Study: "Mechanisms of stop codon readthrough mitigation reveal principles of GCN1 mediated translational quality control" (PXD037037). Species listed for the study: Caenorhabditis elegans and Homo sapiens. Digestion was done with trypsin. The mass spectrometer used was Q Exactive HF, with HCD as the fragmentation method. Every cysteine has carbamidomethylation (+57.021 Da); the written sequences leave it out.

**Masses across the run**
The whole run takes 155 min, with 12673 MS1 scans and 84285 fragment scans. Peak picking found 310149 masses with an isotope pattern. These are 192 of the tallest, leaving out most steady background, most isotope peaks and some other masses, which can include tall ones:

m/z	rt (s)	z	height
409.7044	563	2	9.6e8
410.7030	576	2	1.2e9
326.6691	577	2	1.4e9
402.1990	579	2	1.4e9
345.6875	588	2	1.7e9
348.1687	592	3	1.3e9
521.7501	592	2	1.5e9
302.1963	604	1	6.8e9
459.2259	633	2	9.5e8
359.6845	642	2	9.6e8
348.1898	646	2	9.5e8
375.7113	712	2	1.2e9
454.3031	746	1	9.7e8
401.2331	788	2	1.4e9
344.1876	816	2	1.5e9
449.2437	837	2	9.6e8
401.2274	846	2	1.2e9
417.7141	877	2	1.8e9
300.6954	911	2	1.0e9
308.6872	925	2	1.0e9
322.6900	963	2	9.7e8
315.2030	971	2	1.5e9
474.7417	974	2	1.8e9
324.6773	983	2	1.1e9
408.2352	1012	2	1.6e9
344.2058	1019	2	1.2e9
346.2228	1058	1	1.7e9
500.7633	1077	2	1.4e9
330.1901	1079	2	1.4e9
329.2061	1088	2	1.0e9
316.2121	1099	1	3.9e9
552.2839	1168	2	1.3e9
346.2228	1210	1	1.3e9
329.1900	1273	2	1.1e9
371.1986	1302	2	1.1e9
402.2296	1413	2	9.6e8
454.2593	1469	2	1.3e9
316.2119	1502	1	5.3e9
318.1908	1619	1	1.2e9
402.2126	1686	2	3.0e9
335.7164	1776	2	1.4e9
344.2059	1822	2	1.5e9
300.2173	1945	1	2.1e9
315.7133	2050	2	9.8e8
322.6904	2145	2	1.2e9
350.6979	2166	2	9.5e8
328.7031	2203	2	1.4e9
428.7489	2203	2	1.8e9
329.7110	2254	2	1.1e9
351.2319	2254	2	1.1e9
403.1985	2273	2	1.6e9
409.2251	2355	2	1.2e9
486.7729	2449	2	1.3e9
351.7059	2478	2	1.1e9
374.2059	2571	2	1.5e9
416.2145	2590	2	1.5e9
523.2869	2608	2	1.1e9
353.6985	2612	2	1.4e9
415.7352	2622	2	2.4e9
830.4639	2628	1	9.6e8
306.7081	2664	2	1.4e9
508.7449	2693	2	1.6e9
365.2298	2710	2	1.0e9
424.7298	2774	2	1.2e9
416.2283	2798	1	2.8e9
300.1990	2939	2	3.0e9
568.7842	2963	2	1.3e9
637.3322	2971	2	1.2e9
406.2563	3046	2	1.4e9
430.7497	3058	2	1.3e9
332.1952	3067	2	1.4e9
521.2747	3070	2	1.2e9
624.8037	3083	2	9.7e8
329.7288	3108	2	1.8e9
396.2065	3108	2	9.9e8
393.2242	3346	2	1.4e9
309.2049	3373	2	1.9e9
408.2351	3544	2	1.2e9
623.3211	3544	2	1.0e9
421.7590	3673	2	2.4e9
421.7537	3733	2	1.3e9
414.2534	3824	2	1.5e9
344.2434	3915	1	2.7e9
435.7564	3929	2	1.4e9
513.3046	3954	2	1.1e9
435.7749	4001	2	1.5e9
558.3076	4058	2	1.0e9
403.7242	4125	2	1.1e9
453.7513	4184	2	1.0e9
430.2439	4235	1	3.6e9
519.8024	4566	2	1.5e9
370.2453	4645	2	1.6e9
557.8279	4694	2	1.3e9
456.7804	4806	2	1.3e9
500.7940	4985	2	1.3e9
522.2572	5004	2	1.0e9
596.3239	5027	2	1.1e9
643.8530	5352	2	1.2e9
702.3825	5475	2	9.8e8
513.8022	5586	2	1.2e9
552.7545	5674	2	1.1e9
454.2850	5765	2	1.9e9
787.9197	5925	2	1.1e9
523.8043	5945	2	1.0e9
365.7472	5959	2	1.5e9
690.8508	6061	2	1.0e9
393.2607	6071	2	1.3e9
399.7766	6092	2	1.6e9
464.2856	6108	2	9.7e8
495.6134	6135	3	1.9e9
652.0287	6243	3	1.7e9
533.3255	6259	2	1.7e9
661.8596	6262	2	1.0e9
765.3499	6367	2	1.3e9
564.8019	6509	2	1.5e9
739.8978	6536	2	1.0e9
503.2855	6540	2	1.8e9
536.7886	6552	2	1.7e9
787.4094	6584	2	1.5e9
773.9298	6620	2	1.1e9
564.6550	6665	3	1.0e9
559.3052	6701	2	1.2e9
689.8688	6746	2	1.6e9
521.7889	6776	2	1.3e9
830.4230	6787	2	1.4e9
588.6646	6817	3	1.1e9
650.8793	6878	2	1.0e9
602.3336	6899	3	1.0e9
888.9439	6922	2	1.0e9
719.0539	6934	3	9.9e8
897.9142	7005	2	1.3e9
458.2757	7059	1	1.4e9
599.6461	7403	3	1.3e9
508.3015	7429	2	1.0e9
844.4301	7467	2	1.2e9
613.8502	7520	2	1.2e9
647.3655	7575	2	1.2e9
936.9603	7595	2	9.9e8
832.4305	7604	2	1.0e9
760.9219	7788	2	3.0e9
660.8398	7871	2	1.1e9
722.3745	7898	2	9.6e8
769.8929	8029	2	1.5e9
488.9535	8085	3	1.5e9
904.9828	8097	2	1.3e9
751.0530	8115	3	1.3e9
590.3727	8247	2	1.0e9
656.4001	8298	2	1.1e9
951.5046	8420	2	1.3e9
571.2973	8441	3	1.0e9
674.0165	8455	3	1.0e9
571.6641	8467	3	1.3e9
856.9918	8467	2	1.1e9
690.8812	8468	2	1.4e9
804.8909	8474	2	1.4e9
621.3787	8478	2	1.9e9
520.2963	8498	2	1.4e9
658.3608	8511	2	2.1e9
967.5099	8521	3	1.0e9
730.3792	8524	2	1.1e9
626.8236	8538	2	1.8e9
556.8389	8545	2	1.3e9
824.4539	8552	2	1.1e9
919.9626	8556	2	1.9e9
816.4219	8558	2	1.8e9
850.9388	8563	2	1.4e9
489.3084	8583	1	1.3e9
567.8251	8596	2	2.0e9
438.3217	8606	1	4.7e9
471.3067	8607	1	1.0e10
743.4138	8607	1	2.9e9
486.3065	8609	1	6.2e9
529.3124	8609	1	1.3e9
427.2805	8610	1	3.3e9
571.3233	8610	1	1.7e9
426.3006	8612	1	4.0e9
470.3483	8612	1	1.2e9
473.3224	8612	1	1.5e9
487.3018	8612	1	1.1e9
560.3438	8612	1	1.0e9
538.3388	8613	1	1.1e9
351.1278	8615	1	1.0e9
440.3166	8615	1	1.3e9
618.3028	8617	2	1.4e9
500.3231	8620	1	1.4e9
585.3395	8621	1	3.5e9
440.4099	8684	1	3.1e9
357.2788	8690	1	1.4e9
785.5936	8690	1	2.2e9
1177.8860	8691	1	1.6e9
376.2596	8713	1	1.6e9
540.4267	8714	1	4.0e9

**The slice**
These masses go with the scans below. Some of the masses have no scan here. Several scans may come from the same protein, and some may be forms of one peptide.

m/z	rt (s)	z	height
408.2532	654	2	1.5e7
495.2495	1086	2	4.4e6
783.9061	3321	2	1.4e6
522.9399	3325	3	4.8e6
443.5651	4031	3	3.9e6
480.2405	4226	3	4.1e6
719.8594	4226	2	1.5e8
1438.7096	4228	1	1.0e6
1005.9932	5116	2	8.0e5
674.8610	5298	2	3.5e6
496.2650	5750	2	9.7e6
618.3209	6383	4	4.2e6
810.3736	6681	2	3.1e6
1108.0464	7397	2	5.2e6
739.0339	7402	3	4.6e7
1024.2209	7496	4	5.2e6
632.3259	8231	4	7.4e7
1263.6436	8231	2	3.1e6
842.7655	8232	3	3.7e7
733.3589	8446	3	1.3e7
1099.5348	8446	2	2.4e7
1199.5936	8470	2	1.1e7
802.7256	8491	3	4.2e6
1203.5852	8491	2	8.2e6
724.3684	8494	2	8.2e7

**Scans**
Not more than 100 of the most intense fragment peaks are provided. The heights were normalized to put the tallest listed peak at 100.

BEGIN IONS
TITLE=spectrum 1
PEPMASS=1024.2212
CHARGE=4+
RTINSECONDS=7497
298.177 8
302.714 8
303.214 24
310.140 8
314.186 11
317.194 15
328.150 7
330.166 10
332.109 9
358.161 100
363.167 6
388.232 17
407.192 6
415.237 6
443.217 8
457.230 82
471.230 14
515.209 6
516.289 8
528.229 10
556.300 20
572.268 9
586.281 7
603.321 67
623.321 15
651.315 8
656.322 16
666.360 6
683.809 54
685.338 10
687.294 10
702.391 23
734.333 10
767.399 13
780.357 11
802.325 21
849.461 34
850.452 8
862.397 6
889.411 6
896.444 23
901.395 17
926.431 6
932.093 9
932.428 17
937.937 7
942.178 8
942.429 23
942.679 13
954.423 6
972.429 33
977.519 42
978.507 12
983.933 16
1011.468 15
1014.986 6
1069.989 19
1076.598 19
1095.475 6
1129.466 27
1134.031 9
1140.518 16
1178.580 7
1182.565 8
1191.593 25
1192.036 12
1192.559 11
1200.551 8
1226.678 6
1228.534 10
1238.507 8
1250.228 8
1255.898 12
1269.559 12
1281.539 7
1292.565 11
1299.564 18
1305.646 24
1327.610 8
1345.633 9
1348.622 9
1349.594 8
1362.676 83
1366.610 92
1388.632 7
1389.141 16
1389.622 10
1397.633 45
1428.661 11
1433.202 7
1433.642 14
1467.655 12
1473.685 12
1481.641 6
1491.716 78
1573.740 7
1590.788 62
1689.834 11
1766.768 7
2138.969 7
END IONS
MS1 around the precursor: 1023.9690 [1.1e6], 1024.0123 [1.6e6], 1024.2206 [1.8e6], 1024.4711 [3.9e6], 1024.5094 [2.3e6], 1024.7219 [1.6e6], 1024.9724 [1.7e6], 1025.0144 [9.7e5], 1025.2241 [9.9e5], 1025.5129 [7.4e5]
Best candidate: EPTPPFETDDVAPLSDDKPQFGNQTPEEDETTFDRK at M+1
Posterior probability: 0.99
Assignments: y2 (303.214), y5 (666.360), y6 (767.399), y7 (896.444), y8 (1011.468), y9 (1140.518), y10 (1269.559), y11 (1366.610), y11^2 (683.809), y12 (1467.655), y12^2 (734.333), y15 (1766.768), y18 (2138.969), y18^2 (1069.989), y19^2 (1134.031), y22^2 (1292.565), y24^2 (1397.633), y24^3 (932.093), y33^3 (1255.898), y33^4 (942.178), b3 (328.150), b10 (1129.466), b11 (1228.534), b12 (1299.564), b22^2 (1192.559), y11-18 (1348.622), y11-17 (1349.594), y24-18^2 (1388.632), y24-17^2 (1389.141), y26-18^2 (1473.685), b3-18 (310.140), b4-18 (407.192), b6-18 (651.315), b7-18 (780.357), b12-18 (1281.539), b14-18 (1491.716), internal-PLS (298.177), internal-TDD (332.109), internal-PLSDD (528.229), internal-PPFET (572.268), internal-PLSDDK (656.322), internal-PPFETD (687.294), y24^3+i (932.428), y33^4+i (942.429), y33^4+2i (942.679)

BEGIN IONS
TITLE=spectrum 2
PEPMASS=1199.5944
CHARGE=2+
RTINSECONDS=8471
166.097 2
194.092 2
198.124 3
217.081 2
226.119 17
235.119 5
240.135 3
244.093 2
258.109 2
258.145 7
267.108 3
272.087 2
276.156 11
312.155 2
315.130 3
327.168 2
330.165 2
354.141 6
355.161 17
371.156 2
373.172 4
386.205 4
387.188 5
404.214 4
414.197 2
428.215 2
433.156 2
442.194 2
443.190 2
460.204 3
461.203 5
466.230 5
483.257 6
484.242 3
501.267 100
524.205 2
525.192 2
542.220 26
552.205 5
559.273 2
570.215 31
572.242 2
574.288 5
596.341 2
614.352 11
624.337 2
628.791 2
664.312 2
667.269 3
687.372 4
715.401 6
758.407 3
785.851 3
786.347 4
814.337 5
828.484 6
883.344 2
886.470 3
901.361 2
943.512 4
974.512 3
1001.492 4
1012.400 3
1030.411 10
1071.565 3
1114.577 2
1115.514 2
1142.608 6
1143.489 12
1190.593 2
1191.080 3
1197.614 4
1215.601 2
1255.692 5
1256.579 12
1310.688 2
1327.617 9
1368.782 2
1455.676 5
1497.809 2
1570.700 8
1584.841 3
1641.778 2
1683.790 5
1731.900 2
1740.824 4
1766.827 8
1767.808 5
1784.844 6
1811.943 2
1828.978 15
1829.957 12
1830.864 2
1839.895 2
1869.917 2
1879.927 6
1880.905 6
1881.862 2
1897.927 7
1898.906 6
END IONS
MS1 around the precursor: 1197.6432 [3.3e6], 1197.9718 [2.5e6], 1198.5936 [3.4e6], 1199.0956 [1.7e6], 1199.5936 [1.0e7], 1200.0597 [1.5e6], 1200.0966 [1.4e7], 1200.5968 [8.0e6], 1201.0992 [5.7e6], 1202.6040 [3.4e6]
Best candidate: TDSEHPFSEILAQDLTLPQEK
Posterior probability: 0.99
Assignments: y2 (276.156), y3 (404.214), y4 (501.267), y5 (614.352), y6 (715.401), y7 (828.484), y8 (943.512), y9 (1071.565), y10 (1142.608), y11 (1255.692), y12 (1368.782), y13 (1497.809), y14 (1584.841), y15 (1731.900), y16 (1828.978), b2 (217.081), b4 (433.156), b5 (570.215), b6 (667.269), b7 (814.337), b8 (901.361), b9 (1030.411), b10 (1143.489), b11 (1256.579), b11^2 (628.791), b12 (1327.617), b12^2 (664.312), b13 (1455.676), b14 (1570.700), b14^2 (785.851), b15 (1683.790), b16 (1784.844), b17 (1897.927), y2-18 (258.145), y3-18 (386.205), y3-17 (387.188), y4-18 (483.257), y4-17 (484.242), y5-18 (596.341), y16-17 (1811.943), y17-18^2 (974.512), b5-18 (552.205), b9-18 (1012.400), b16-18 (1766.827), b16-17 (1767.808), b17-18 (1879.927), b17-17 (1880.905), a5 (542.220), a7 (786.347), a17 (1869.917), p-18^2 (1190.593), p-17^2 (1191.080), internal-PQ-28 (198.124), internal-PQ (226.119), internal-HP (235.119), internal-QD (244.093), internal-QE (258.109), internal-EH (267.108), internal-SEI-18 (312.155), internal-AQD (315.130), internal-SEI (330.165), internal-SEH (354.141), internal-PQE (355.161), internal-LAQD (428.215), internal-PFSE (461.203), internal-PFSEI (574.288), internal-PFSEIL (687.372)

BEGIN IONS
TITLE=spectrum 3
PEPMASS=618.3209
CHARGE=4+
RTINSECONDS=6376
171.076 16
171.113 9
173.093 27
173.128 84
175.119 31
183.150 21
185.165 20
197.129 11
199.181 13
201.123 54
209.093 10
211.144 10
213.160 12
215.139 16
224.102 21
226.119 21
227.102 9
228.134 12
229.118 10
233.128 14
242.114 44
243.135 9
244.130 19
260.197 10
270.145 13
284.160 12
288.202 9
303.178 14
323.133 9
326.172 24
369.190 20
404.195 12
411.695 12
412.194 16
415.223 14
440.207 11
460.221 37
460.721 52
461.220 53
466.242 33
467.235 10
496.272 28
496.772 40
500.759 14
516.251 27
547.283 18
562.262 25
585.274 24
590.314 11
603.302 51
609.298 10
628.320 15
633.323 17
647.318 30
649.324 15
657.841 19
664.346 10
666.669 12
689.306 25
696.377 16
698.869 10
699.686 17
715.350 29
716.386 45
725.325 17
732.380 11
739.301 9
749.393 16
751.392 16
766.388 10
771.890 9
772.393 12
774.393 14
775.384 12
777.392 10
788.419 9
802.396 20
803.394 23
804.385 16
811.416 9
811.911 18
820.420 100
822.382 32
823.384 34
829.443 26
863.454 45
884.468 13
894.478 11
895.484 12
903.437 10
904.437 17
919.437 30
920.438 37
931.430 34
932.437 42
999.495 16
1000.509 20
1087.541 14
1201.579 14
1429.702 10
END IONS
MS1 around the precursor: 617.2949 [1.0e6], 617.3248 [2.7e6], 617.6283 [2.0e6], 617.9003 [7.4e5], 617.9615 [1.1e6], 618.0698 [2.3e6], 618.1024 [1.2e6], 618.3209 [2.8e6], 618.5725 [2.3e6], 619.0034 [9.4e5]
Best candidate: ATSLVDDKPIDLNSHFIHYGAR at M+1
Posterior probability: 0.99
Assignments: y1 (175.119), y3 (303.178), y4 (466.242), y5 (603.302), y6 (716.386), y7 (863.454), y8 (1000.509), y8^2 (500.759), y9 (1087.541), y10 (1201.579), y11^2 (657.841), y12 (1429.702), y12^2 (715.350), y13^2 (771.890), y14^2 (820.420), y14^3 (547.283), y15^2 (884.468), y16^3 (628.320), y17^2 (999.495), y17^3 (666.669), y18^3 (699.686), y20^3 (766.388), b2 (173.093), y11-17^2 (649.324), y14-18^2 (811.416), y14-17^2 (811.911), b3-18 (242.114), internal-PID (326.172), y13^2+i (772.393)

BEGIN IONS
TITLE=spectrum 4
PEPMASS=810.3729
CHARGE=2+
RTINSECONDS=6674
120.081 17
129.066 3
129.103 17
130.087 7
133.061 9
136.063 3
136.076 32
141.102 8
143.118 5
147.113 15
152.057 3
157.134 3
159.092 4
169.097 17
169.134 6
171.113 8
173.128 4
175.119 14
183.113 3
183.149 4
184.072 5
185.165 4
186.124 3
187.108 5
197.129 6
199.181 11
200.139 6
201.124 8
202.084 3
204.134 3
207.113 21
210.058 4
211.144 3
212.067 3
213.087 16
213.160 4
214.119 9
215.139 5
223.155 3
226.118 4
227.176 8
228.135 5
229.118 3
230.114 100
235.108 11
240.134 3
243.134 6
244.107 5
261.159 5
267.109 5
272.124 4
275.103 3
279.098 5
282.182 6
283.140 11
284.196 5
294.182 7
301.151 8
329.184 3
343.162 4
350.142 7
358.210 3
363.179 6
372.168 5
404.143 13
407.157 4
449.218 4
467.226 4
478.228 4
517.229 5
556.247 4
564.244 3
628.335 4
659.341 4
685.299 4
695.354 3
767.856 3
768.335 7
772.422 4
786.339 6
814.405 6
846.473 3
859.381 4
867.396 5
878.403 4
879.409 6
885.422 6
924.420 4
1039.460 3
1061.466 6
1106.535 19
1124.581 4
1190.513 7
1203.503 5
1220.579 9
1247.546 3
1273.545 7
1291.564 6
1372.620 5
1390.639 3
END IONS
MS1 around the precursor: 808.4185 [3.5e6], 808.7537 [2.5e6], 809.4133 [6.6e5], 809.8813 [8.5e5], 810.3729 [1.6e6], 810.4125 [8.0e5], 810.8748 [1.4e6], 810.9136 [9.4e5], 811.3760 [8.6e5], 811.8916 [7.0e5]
Best candidate: AYDGVGDFVHETVPN
Posterior probability: 0.99
Assignments: y1 (133.061), y2 (230.114), y3 (329.184), b2 (235.108), b4 (407.157), b9 (924.420), b10 (1061.466), b11 (1190.513), b12 (1291.564), b13 (1390.639), y2-17 (213.087), b12-18 (1273.545), b13-18 (1372.620), a2 (207.113), internal-GVG (214.119), internal-DGV (272.124), internal-VHET (467.226), imm(F) (120.081), imm(Y) (136.076)

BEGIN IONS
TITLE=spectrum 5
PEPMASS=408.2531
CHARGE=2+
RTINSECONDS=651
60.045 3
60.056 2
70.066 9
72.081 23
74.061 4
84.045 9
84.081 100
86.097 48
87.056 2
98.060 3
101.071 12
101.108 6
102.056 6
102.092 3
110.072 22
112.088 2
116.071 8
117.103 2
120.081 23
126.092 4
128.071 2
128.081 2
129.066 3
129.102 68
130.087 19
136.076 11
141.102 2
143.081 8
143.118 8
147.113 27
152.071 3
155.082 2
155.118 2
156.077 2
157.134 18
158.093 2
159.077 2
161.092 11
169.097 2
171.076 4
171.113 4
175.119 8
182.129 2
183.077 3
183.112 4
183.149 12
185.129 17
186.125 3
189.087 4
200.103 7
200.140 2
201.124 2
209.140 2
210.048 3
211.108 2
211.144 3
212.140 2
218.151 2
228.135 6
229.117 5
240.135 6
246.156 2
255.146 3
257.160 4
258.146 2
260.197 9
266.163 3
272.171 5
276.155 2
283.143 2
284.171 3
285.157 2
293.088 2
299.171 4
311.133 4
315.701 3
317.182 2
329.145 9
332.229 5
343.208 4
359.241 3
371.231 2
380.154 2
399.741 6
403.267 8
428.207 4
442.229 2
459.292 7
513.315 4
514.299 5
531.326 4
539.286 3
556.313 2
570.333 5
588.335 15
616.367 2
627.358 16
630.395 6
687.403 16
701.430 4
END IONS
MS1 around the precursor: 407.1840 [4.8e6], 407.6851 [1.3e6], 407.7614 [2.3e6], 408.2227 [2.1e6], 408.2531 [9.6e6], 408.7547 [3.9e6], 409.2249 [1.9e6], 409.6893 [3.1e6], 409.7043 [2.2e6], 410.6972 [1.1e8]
Best candidate: KVEAQIK
Posterior probability: 0.98
Assignments: y1 (147.113), y2 (260.197), y4 (459.292), y5 (588.335), y6 (687.403), b5 (556.313), y1-18 (129.102), y1-17 (130.087), y3-17 (371.231), b2-17 (211.144), b5-17 (539.286), a1 (101.108), p-17^2 (399.741), internal-EAQ-18 (311.133), internal-EAQ (329.145), internal-EAQI (442.229), imm(V) (72.081), imm(E-18) (84.045), imm(K-17) (84.081), imm(L/I) (86.097), imm(Q) (101.071), imm(E) (102.056)

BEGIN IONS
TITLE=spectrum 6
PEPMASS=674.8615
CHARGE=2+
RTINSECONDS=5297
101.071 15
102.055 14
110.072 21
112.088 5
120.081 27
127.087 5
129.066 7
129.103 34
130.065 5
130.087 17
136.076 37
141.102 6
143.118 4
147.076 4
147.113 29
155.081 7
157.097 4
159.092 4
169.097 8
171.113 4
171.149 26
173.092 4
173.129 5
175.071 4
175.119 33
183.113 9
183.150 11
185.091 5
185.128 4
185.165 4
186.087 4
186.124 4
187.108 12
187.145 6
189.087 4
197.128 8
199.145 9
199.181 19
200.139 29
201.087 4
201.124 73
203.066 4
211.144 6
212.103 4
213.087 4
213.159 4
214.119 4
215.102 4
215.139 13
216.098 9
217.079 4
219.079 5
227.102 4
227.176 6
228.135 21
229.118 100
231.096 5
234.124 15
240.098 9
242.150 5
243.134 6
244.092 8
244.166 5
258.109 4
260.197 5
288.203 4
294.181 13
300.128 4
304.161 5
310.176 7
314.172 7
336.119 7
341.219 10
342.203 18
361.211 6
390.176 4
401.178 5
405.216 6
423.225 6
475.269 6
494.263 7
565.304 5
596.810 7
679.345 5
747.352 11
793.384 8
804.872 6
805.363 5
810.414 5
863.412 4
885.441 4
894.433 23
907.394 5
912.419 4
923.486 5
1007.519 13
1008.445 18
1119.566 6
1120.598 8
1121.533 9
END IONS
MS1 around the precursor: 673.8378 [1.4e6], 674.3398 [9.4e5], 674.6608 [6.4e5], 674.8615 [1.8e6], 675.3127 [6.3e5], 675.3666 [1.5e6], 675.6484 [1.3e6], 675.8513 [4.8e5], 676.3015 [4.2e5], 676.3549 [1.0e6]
Best candidate: VEIITNNAAEFK
Posterior probability: 0.99
Assignments: y1 (147.113), y2 (294.181), y3 (423.225), y4 (494.263), y5 (565.304), y6 (679.345), y7 (793.384), y8 (894.433), y9 (1007.519), y10 (1120.598), b2 (229.118), b3 (342.203), y1-18 (129.103), y1-17 (130.087), y3-18 (405.216), a2 (201.124), internal-TNNA (401.178), imm(E) (102.055), imm(F) (120.081)

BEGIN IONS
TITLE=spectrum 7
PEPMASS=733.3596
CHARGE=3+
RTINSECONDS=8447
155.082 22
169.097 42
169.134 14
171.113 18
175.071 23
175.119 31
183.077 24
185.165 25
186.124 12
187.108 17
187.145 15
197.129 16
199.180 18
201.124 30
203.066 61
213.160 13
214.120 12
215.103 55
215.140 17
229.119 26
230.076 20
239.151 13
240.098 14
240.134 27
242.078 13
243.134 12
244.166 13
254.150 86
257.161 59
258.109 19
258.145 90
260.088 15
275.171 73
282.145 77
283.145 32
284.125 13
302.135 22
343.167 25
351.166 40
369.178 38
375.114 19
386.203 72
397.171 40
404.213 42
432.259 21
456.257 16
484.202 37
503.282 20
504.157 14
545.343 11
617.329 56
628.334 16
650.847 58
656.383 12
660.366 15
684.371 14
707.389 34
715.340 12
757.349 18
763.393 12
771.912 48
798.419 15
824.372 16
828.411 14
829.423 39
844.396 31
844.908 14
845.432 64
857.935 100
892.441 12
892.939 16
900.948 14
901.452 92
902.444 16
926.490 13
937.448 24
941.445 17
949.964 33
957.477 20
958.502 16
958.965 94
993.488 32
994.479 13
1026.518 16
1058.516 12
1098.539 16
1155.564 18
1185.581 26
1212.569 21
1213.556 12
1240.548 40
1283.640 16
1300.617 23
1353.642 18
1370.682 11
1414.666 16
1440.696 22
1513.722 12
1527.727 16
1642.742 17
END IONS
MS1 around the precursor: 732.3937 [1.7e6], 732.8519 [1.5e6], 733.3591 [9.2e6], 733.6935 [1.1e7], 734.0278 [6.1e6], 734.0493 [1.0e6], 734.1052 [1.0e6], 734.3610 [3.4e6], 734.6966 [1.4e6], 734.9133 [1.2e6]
Best candidate: (pyro)-QAVDSGDEIGRELLDNVEQK
Posterior probability: 0.99
Assignments: y2 (275.171), y3 (404.213), y4 (503.282), y5 (617.329), y7 (845.432), y11^2 (650.847), y12^2 (707.389), y13^2 (771.912), y14^2 (829.423), y15^2 (857.935), y16^2 (901.452), y17^2 (958.965), b2 (183.077), b3 (282.145), b4 (397.171), b5 (484.202), b12 (1240.548), b13 (1353.642), y2-18 (257.161), y2-17 (258.145), y3-18 (386.203), y7-17 (828.411), y13-17^2 (763.393), y16-18^2 (892.441), y16-17^2 (892.939), y17-18^2 (949.964), a2 (155.082), a3 (254.150), a4 (369.178), internal-AV (171.113), internal-DS-28 (175.071), internal-NV-28 (186.124), internal-VD-28 (187.108), internal-LD-28 (201.124), internal-DS (203.066), internal-NV (214.120), internal-VD (215.103), internal-EI-28 (215.140), internal-LD (229.119), internal-DN (230.076), internal-EQ-18 (240.098), internal-DSG-18 (242.078), internal-EI (243.134), internal-EQ (258.109), internal-DSG (260.088), internal-VDS-18 (284.125), internal-VDS (302.135), internal-DSGD (375.114), internal-EIGR (456.257)

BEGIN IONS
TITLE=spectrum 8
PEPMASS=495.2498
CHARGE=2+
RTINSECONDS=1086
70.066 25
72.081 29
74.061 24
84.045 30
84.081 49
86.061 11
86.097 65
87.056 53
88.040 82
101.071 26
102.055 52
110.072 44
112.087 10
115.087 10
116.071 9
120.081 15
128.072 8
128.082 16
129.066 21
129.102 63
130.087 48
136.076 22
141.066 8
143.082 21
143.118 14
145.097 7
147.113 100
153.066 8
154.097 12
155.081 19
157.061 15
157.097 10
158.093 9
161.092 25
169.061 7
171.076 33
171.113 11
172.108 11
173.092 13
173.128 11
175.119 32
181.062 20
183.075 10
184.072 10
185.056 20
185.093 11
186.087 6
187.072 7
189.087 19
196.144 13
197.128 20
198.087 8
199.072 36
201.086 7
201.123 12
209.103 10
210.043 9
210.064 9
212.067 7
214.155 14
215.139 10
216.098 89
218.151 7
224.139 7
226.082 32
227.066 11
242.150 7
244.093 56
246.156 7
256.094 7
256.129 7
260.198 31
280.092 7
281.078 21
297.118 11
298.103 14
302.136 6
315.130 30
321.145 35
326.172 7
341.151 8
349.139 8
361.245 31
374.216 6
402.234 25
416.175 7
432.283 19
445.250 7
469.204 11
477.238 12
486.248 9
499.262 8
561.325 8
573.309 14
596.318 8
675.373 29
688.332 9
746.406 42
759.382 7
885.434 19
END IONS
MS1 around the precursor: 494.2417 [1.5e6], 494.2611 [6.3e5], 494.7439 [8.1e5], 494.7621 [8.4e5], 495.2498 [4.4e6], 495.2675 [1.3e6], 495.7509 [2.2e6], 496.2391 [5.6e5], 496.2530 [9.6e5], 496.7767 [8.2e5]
Best candidate: NEANEATLK
Posterior probability: 0.99
Assignments: y1 (147.113), y2 (260.198), y3 (361.245), y4 (432.283), y5 (561.325), y6 (675.373), y7 (746.406), b2 (244.093), b3 (315.130), y1-18 (129.102), y1-17 (130.087), b2-18 (226.082), b2-17 (227.066), b3-18 (297.118), b3-17 (298.103), a1 (87.056), a2 (216.098), p-18^2 (486.248), internal-EAT (302.136), internal-NEAT (416.175), imm(T) (74.061), imm(E-18) (84.045), imm(K-17) (84.081), imm(L/I) (86.097), imm(E) (102.055)

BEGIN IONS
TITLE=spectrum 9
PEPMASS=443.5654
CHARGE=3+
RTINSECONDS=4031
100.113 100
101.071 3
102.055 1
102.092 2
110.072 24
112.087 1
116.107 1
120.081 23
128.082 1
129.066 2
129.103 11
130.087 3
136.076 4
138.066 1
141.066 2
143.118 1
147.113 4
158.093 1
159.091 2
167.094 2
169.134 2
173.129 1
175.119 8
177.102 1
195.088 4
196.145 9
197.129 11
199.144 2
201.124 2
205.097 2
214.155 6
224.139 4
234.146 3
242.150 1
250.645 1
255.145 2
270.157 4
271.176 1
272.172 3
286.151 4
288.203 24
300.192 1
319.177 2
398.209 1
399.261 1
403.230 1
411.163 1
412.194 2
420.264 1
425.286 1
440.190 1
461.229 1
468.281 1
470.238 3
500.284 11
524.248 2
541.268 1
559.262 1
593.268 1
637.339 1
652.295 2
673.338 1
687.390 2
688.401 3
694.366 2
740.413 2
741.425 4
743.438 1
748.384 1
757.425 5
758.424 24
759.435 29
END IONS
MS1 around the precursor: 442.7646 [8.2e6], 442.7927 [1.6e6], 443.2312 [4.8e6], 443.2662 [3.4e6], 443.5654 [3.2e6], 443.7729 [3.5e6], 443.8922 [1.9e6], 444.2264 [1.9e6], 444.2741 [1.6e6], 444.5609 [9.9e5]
Best candidate: QLFGSTGHPDLR at M+1
Posterior probability: 0.99
Assignments: y1 (175.119), y2 (288.203), y3 (403.230), y4 (500.284), y4^2 (250.645), y5 (637.339), y5^2 (319.177), y6 (694.366), y7^2 (398.209), y9^2 (470.238), b2 (242.150), y1-17 (158.093), y2-17 (271.176), y9-18^2 (461.229), b2-18 (224.139), b7-18 (673.338), a1 (101.071), a2 (214.155), imm(H) (110.072), imm(R-17) (112.087), imm(F) (120.081)

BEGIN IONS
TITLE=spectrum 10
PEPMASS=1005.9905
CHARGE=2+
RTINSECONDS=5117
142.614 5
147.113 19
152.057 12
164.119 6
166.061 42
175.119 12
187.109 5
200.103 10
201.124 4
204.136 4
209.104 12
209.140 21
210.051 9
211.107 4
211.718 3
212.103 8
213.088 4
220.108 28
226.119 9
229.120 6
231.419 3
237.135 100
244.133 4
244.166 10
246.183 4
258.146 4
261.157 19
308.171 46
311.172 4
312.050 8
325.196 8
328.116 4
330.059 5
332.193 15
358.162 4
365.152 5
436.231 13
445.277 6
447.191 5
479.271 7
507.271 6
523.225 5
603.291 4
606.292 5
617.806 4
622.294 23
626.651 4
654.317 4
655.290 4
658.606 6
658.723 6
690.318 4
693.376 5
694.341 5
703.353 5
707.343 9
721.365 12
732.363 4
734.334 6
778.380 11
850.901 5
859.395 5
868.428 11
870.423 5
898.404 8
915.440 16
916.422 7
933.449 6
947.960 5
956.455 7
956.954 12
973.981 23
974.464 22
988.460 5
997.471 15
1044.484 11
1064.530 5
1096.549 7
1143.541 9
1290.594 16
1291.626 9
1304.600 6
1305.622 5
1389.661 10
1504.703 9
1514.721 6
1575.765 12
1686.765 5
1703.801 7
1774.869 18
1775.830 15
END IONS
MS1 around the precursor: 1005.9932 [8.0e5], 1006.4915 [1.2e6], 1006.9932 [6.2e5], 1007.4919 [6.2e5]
Best candidate: no peptide assigned

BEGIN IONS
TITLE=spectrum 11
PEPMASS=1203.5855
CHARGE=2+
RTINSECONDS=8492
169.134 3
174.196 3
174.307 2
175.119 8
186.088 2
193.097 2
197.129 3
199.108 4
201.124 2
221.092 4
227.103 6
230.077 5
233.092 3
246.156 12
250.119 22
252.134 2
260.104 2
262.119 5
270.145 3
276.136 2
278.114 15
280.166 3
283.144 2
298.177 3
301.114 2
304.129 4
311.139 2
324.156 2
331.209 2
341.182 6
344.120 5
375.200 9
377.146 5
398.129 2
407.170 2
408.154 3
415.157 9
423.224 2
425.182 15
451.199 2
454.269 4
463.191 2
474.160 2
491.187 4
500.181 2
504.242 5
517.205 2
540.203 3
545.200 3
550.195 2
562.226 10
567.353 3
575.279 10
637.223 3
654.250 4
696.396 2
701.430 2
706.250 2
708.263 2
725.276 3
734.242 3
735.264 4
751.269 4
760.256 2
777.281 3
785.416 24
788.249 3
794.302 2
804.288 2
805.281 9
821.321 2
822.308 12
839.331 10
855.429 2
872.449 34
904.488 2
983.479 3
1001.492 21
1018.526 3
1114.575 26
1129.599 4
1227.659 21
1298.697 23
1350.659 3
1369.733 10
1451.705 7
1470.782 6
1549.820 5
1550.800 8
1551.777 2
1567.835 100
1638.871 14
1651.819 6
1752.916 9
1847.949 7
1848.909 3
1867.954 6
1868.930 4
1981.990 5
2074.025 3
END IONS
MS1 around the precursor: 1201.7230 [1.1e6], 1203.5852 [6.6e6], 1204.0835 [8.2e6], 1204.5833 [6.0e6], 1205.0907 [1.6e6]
Best candidate: NYFNDNAPTAALLESPIAEEAR
Posterior probability: 0.99
Assignments: y1 (175.119), y2 (246.156), y3 (375.200), y4 (504.242), y5 (575.279), y7 (785.416), y8 (872.449), y9 (1001.492), y10 (1114.575), y11 (1227.659), y12 (1298.697), y13 (1369.733), y14 (1470.782), y15 (1567.835), y16 (1638.871), y17 (1752.916), y18 (1867.954), y19 (1981.990), b2 (278.114), b3 (425.182), b5 (654.250), b7 (839.331), y8-17 (855.429), y9-18 (983.479), y15-18 (1549.820), y15-17 (1550.800), b2-18 (260.104), b3-18 (407.170), b3-17 (408.154), b5-17 (637.223), b6-17 (751.269), b7-18 (821.321), b7-17 (822.308), a2 (250.119), internal-NA (186.088), internal-PT (199.108), internal-ND (230.077), internal-APT-18 (252.134), internal-FN (262.119), internal-APT (270.145), internal-SPI-18 (280.166), internal-YF-28 (283.144), internal-SPI (298.177), internal-DNA (301.114), internal-YF (311.139), internal-APTA (341.182), internal-NDN (344.120), internal-FND (377.146), internal-NDNA (415.157), internal-PTAAL (454.269), internal-FNDN (491.187), internal-PTAALL (567.353)

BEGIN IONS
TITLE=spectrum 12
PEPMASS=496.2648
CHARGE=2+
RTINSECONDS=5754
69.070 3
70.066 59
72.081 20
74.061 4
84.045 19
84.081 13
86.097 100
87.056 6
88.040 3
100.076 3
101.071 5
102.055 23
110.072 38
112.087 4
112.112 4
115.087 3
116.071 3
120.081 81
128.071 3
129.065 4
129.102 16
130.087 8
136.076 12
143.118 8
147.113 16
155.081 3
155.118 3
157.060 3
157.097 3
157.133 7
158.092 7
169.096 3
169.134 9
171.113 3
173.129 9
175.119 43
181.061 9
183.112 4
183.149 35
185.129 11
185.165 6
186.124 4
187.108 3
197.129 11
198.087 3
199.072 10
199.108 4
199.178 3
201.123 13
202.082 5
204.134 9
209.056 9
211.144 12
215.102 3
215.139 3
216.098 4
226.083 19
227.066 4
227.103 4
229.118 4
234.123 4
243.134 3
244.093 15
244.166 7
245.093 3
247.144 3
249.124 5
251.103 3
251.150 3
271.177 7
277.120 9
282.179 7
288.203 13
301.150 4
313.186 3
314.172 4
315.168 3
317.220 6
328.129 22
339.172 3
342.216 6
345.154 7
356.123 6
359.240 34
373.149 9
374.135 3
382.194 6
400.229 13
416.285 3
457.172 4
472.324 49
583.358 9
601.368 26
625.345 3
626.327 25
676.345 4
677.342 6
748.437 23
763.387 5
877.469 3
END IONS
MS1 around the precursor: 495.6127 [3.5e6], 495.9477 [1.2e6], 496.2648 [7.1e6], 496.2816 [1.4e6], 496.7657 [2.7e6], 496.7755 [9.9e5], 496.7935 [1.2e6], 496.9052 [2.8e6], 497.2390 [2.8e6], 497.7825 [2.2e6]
Best candidate: ENFELALR
Posterior probability: 0.99
Assignments: y1 (175.119), y2 (288.203), y3 (359.240), y4 (472.324), y5 (601.368), y6 (748.437), b2 (244.093), y1-17 (158.092), y2-17 (271.177), y3-17 (342.216), y5-18 (583.358), b2-18 (226.083), b2-17 (227.066), b3-18 (373.149), b3-17 (374.135), a1 (102.055), a2 (216.098), internal-LA-28 (157.133), internal-LA (185.129), internal-EL-28 (215.139), internal-EL (243.134), internal-FE-28 (249.124), internal-FE (277.120), internal-ELA (314.172), imm(E-18) (84.045), imm(L/I) (86.097), imm(N) (87.056), imm(R-17) (112.087), imm(F) (120.081)
Probably co-isolated: PLAVDLLHPEPQR, 3+, precursor 495.61. Ions: b2 (211.144), b3 (282.179), y3 (400.229), y5 (626.327), y6 (763.387)

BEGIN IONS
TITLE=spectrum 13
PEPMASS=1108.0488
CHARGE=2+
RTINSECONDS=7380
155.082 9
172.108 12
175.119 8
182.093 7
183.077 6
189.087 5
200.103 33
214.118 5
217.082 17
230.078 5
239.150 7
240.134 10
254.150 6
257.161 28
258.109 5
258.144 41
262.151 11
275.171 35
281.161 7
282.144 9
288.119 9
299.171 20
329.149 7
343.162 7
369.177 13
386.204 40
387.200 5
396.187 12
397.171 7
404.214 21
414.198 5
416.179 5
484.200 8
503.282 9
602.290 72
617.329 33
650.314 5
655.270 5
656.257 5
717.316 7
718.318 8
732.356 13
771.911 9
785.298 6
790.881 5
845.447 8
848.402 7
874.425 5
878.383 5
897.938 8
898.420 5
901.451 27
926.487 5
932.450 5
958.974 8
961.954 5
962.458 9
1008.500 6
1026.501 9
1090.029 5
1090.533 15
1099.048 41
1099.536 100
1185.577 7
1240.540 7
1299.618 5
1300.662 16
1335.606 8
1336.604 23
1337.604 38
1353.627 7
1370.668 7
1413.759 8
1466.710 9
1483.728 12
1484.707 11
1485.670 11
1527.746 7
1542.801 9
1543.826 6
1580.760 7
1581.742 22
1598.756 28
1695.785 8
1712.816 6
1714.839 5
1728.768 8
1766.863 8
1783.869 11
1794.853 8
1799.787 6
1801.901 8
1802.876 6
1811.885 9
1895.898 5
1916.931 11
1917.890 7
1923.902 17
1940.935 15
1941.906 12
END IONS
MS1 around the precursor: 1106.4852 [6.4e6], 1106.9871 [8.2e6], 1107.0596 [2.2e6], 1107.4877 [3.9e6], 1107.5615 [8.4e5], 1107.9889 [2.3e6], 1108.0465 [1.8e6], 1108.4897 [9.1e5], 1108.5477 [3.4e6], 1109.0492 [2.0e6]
Against scan 7, this peptide measures about 17.03 Da heavier. Recurring here: that scan's y2, y3, y4, y5, y7, y13^2, y16^2 and y17^2. Moved by the same mass: scan 7's b2 to 200.103, b3 to 299.171, b4 to 414.198, b13 to 1370.668.
Best candidate: QAVDSGDEIGRELLDNVEQK
Posterior probability: 0.99
Assignments: y2 (275.171), y3 (404.214), y4 (503.282), y5 (617.329), y6 (732.356), y7 (845.447), y11 (1300.662), y12 (1413.759), y13 (1542.801), y13^2 (771.911), y15 (1714.839), y16 (1801.901), y16^2 (901.451), y17 (1916.931), y17^2 (958.974), y18^2 (1008.500), b2 (200.103), b3 (299.171), b4 (414.198), b13 (1370.668), b14 (1483.728), b15 (1598.756), b16 (1712.816), b17 (1811.885), b18 (1940.935), y2-18 (257.161), y2-17 (258.144), y3-18 (386.204), y16-18 (1783.869), b2-18 (182.093), b2-17 (183.077), b3-18 (281.161), b3-17 (282.144), b4-18 (396.187), b4-17 (397.171), b5-17 (484.200), b7-18 (655.270), b7-17 (656.257), b8-17 (785.298), b12-17 (1240.540), b13-17 (1353.627), b14-17 (1466.710), b15-18 (1580.760), b15-17 (1581.742), b15-18^2 (790.881), b16-17 (1695.785), b16-17^2 (848.402), b17-17 (1794.853), b17-17^2 (897.938), b18-17 (1923.902), b18-18^2 (961.954), b18-17^2 (962.458), a2 (172.108), p-18^2 (1099.048), p-17^2 (1099.536), internal-NV (214.118), internal-DN (230.078), internal-EQ (258.109), internal-LDN (343.162)
Probably co-isolated: SEAQAENFPFCTIDPNESR, 2+, precursor 1106.49. Ions: y1 (175.119), b2 (217.082), y2 (262.151), b3 (288.119), b4 (416.179), y5 (602.290), y6 (717.316), y11 (1335.606)

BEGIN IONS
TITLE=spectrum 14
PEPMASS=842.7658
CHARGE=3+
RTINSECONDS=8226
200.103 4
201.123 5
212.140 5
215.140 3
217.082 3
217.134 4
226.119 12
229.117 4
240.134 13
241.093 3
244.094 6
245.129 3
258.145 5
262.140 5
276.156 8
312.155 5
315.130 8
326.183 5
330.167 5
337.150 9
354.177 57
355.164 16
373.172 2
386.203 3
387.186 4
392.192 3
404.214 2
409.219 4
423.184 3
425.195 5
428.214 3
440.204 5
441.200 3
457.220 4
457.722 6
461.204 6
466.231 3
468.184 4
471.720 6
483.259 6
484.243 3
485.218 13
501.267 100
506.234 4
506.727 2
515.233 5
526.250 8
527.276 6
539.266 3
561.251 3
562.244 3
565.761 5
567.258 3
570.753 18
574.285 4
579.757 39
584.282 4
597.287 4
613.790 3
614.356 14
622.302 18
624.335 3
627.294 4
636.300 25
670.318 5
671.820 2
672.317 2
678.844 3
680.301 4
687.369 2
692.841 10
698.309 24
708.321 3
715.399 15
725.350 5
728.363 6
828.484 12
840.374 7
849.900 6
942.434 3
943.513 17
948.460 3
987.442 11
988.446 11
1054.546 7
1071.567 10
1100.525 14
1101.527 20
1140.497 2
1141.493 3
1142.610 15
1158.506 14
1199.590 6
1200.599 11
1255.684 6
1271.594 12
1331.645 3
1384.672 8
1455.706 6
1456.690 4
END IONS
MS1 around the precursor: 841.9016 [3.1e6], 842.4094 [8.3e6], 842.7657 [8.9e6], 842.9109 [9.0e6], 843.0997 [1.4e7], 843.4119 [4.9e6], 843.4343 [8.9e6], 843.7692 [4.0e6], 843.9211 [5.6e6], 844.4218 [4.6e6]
Compared with scan 2, this peptide measures about 128.10 Da heavier. Recurring here: that scan's y4, y5, y6, y7, y8, y9, y10 and y11. Shifted by that mass: that scan's b4 to 561.251 (b5 here), b5 to 698.309 (b6 here), b7 to 942.434 (b8 here), b9 to 1158.506 (b10 here), b10 to 1271.594 (b11 here).
Best candidate: KTDSEHPFSEILAQDLTLPQEK
Posterior probability: 0.99
Assignments: y2 (276.156), y3 (404.214), y4 (501.267), y5 (614.356), y6 (715.399), y7 (828.484), y8 (943.513), y9 (1071.567), y10 (1142.610), y11 (1255.684), y21^2 (1199.590), b5 (561.251), b6 (698.309), b8 (942.434), b8^2 (471.720), b9^2 (515.233), b10 (1158.506), b10^2 (579.757), b11 (1271.594), b11^2 (636.300), b12 (1384.672), b12^2 (692.841), b13 (1455.706), b13^2 (728.363), b15^2 (849.900), y2-18 (258.145), y3-18 (386.203), y3-17 (387.186), y4-18 (483.259), y4-17 (484.243), y9-17 (1054.546), y9-18^2 (527.276), b2-18 (212.140), b6-18 (680.301), b9-18^2 (506.234), b9-17^2 (506.727), b10-18 (1140.497), b10-17 (1141.493), b10-18^2 (570.753), b11-18^2 (627.294), b17-17^2 (948.460), a6 (670.318), internal-AQ (200.103), internal-DL-28 (201.123), internal-LT (215.140), internal-TD (217.082), internal-PF-28 (217.134), internal-PQ (226.119), internal-DL (229.117), internal-QD (244.094), internal-PF (245.129), internal-SEI-18 (312.155), internal-AQD (315.130), internal-SEI (330.167), internal-PQE-18 (337.150), internal-PQE (355.164), internal-LAQD (428.214), internal-PFSE (461.204), internal-PFSEI (574.285), internal-PFSEIL (687.369)

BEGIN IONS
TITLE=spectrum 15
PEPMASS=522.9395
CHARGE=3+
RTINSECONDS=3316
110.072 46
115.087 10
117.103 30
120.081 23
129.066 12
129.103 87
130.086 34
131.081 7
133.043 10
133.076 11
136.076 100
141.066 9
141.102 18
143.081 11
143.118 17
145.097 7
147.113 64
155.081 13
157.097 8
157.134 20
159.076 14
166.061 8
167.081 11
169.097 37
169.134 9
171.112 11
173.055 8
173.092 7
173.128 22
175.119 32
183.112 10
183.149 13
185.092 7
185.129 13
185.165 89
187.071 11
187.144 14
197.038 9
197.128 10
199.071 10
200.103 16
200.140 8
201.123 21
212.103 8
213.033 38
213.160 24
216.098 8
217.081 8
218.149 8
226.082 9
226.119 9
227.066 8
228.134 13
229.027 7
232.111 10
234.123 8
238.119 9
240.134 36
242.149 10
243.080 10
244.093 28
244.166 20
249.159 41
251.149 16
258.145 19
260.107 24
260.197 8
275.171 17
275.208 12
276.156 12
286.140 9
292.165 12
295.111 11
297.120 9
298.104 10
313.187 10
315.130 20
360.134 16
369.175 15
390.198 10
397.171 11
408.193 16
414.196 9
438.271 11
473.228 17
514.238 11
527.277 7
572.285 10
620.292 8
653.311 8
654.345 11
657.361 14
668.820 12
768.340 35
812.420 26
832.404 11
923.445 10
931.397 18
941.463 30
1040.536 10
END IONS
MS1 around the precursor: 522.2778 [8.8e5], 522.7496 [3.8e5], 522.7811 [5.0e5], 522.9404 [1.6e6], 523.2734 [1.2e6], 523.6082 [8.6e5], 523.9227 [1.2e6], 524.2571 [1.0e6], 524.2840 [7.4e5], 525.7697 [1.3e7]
Best candidate: LVQDAVESASEYKK
Posterior probability: 0.99
Assignments: y1 (147.113), y2 (275.208), y3 (438.271), y5 (654.345), y7 (812.420), y8 (941.463), y9 (1040.536), b2 (213.160), b5 (527.277), y1-18 (129.103), y1-17 (130.086), y8-18 (923.445), y12-18^2 (668.820), a2 (185.165), internal-DAV (286.140), internal-QDA (315.130), internal-VQDA (414.196), imm(Y) (136.076)

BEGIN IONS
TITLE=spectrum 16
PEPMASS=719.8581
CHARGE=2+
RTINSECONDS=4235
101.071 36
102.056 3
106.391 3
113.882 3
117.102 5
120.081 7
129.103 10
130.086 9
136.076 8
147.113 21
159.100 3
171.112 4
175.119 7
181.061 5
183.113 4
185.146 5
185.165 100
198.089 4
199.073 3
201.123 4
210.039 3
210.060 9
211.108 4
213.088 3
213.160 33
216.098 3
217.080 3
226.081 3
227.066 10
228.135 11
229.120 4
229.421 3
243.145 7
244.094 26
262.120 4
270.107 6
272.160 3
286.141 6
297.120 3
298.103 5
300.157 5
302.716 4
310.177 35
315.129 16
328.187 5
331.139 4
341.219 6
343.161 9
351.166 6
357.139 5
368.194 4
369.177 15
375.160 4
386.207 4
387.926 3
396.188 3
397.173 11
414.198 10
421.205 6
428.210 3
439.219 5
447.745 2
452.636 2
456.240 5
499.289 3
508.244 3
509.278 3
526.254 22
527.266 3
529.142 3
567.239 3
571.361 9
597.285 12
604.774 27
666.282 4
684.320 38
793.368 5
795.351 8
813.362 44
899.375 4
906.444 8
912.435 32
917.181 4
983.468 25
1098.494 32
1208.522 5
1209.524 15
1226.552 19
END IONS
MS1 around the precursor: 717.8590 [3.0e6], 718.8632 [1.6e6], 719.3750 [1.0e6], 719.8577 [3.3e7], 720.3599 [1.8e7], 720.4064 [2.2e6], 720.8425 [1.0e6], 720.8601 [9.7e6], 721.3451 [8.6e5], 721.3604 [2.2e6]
Against scan 15, this peptide measures about 128.10 Da lighter. Shared peaks include that scan's b2 and y1. Shifted by that mass: that scan's y3 to 310.177 (y2 here), y5 to 526.254 (y4 here), y7 to 684.320 (y6 here), y8 to 813.362 (y7 here), y9 to 912.435 (y8 here).
Best candidate: LVQDAVESASEYK
Posterior probability: 0.99
Assignments: y1 (147.113), y2 (310.177), y3 (439.219), y4 (526.254), y5 (597.285), y6 (684.320), y7 (813.362), y8 (912.435), y9 (983.468), y10 (1098.494), y11 (1226.552), b2 (213.160), b3 (341.219), b4 (456.240), y1-18 (129.103), y1-17 (130.086), y3-18 (421.205), y4-18 (508.244), y7-18 (795.351), y11-17 (1209.524), y11-18^2 (604.774), a2 (185.165), internal-AV (171.112), internal-ES-18 (199.073), internal-VE-28 (201.123), internal-VE-18 (211.108), internal-QD-28 (216.098), internal-ES (217.080), internal-VQ (228.135), internal-VE (229.120), internal-QD (244.094), internal-DAV (286.141), internal-AVE (300.157), internal-QDA (315.129), internal-VQD (343.161), internal-VQDA (414.198), imm(Q) (101.071), imm(E) (102.056), imm(Y) (136.076)

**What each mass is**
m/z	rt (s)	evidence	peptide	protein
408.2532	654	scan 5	KVEAQIK	ret-1
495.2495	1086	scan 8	NEANEATLK	ret-1
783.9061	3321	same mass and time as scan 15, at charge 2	LVQDAVESASEYKK	ret-1
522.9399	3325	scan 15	LVQDAVESASEYKK	ret-1
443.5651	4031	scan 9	QLFGSTGHPDLR at M+1	aman-2
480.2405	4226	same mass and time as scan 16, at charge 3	LVQDAVESASEYK	ret-1
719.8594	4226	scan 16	LVQDAVESASEYK	ret-1
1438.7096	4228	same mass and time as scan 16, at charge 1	LVQDAVESASEYK	ret-1
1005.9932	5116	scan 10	unlabelled	-
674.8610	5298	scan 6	VEIITNNAAEFK	aman-2
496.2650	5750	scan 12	ENFELALR	aman-2
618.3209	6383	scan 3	ATSLVDDKPIDLNSHFIHYGAR at M+1	aman-2
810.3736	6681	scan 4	AYDGVGDFVHETVPN	ret-1
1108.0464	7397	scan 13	QAVDSGDEIGRELLDNVEQK	ret-1
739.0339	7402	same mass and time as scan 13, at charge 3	QAVDSGDEIGRELLDNVEQK	ret-1
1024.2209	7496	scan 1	EPTPPFETDDVAPLSDDKPQFGNQTPEEDETTFDRK at M+1	ret-1
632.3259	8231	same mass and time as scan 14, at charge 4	KTDSEHPFSEILAQDLTLPQEK	ret-1
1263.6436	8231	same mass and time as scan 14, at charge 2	KTDSEHPFSEILAQDLTLPQEK	ret-1
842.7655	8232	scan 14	KTDSEHPFSEILAQDLTLPQEK	ret-1
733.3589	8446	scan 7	(pyro)-QAVDSGDEIGRELLDNVEQK	ret-1
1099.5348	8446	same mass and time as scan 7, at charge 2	(pyro)-QAVDSGDEIGRELLDNVEQK	ret-1
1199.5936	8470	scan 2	TDSEHPFSEILAQDLTLPQEK	ret-1
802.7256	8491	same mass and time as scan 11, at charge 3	NYFNDNAPTAALLESPIAEEAR	ret-1
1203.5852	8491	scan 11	NYFNDNAPTAALLESPIAEEAR	ret-1
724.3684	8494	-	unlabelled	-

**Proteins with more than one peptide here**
- Scans 1, 2, 4, 5, 7, 8, 11, 13, 14, 15 and 16: 10 peptides of Reticulon-like protein (ret-1, G5EDI2). These scans cover residues 2793-2801, 2817-2838, 2840-2873, 2888-2902, 2951-2986 and 3162-3190 of its 3303 residues.
- Scans 3, 6, 9 and 12: 4 peptides of Alpha-mannosidase (aman-2, Q2PJ74). These scans cover residues 351-362, 730-741, 775-796 and 878-885 of its 1145 residues.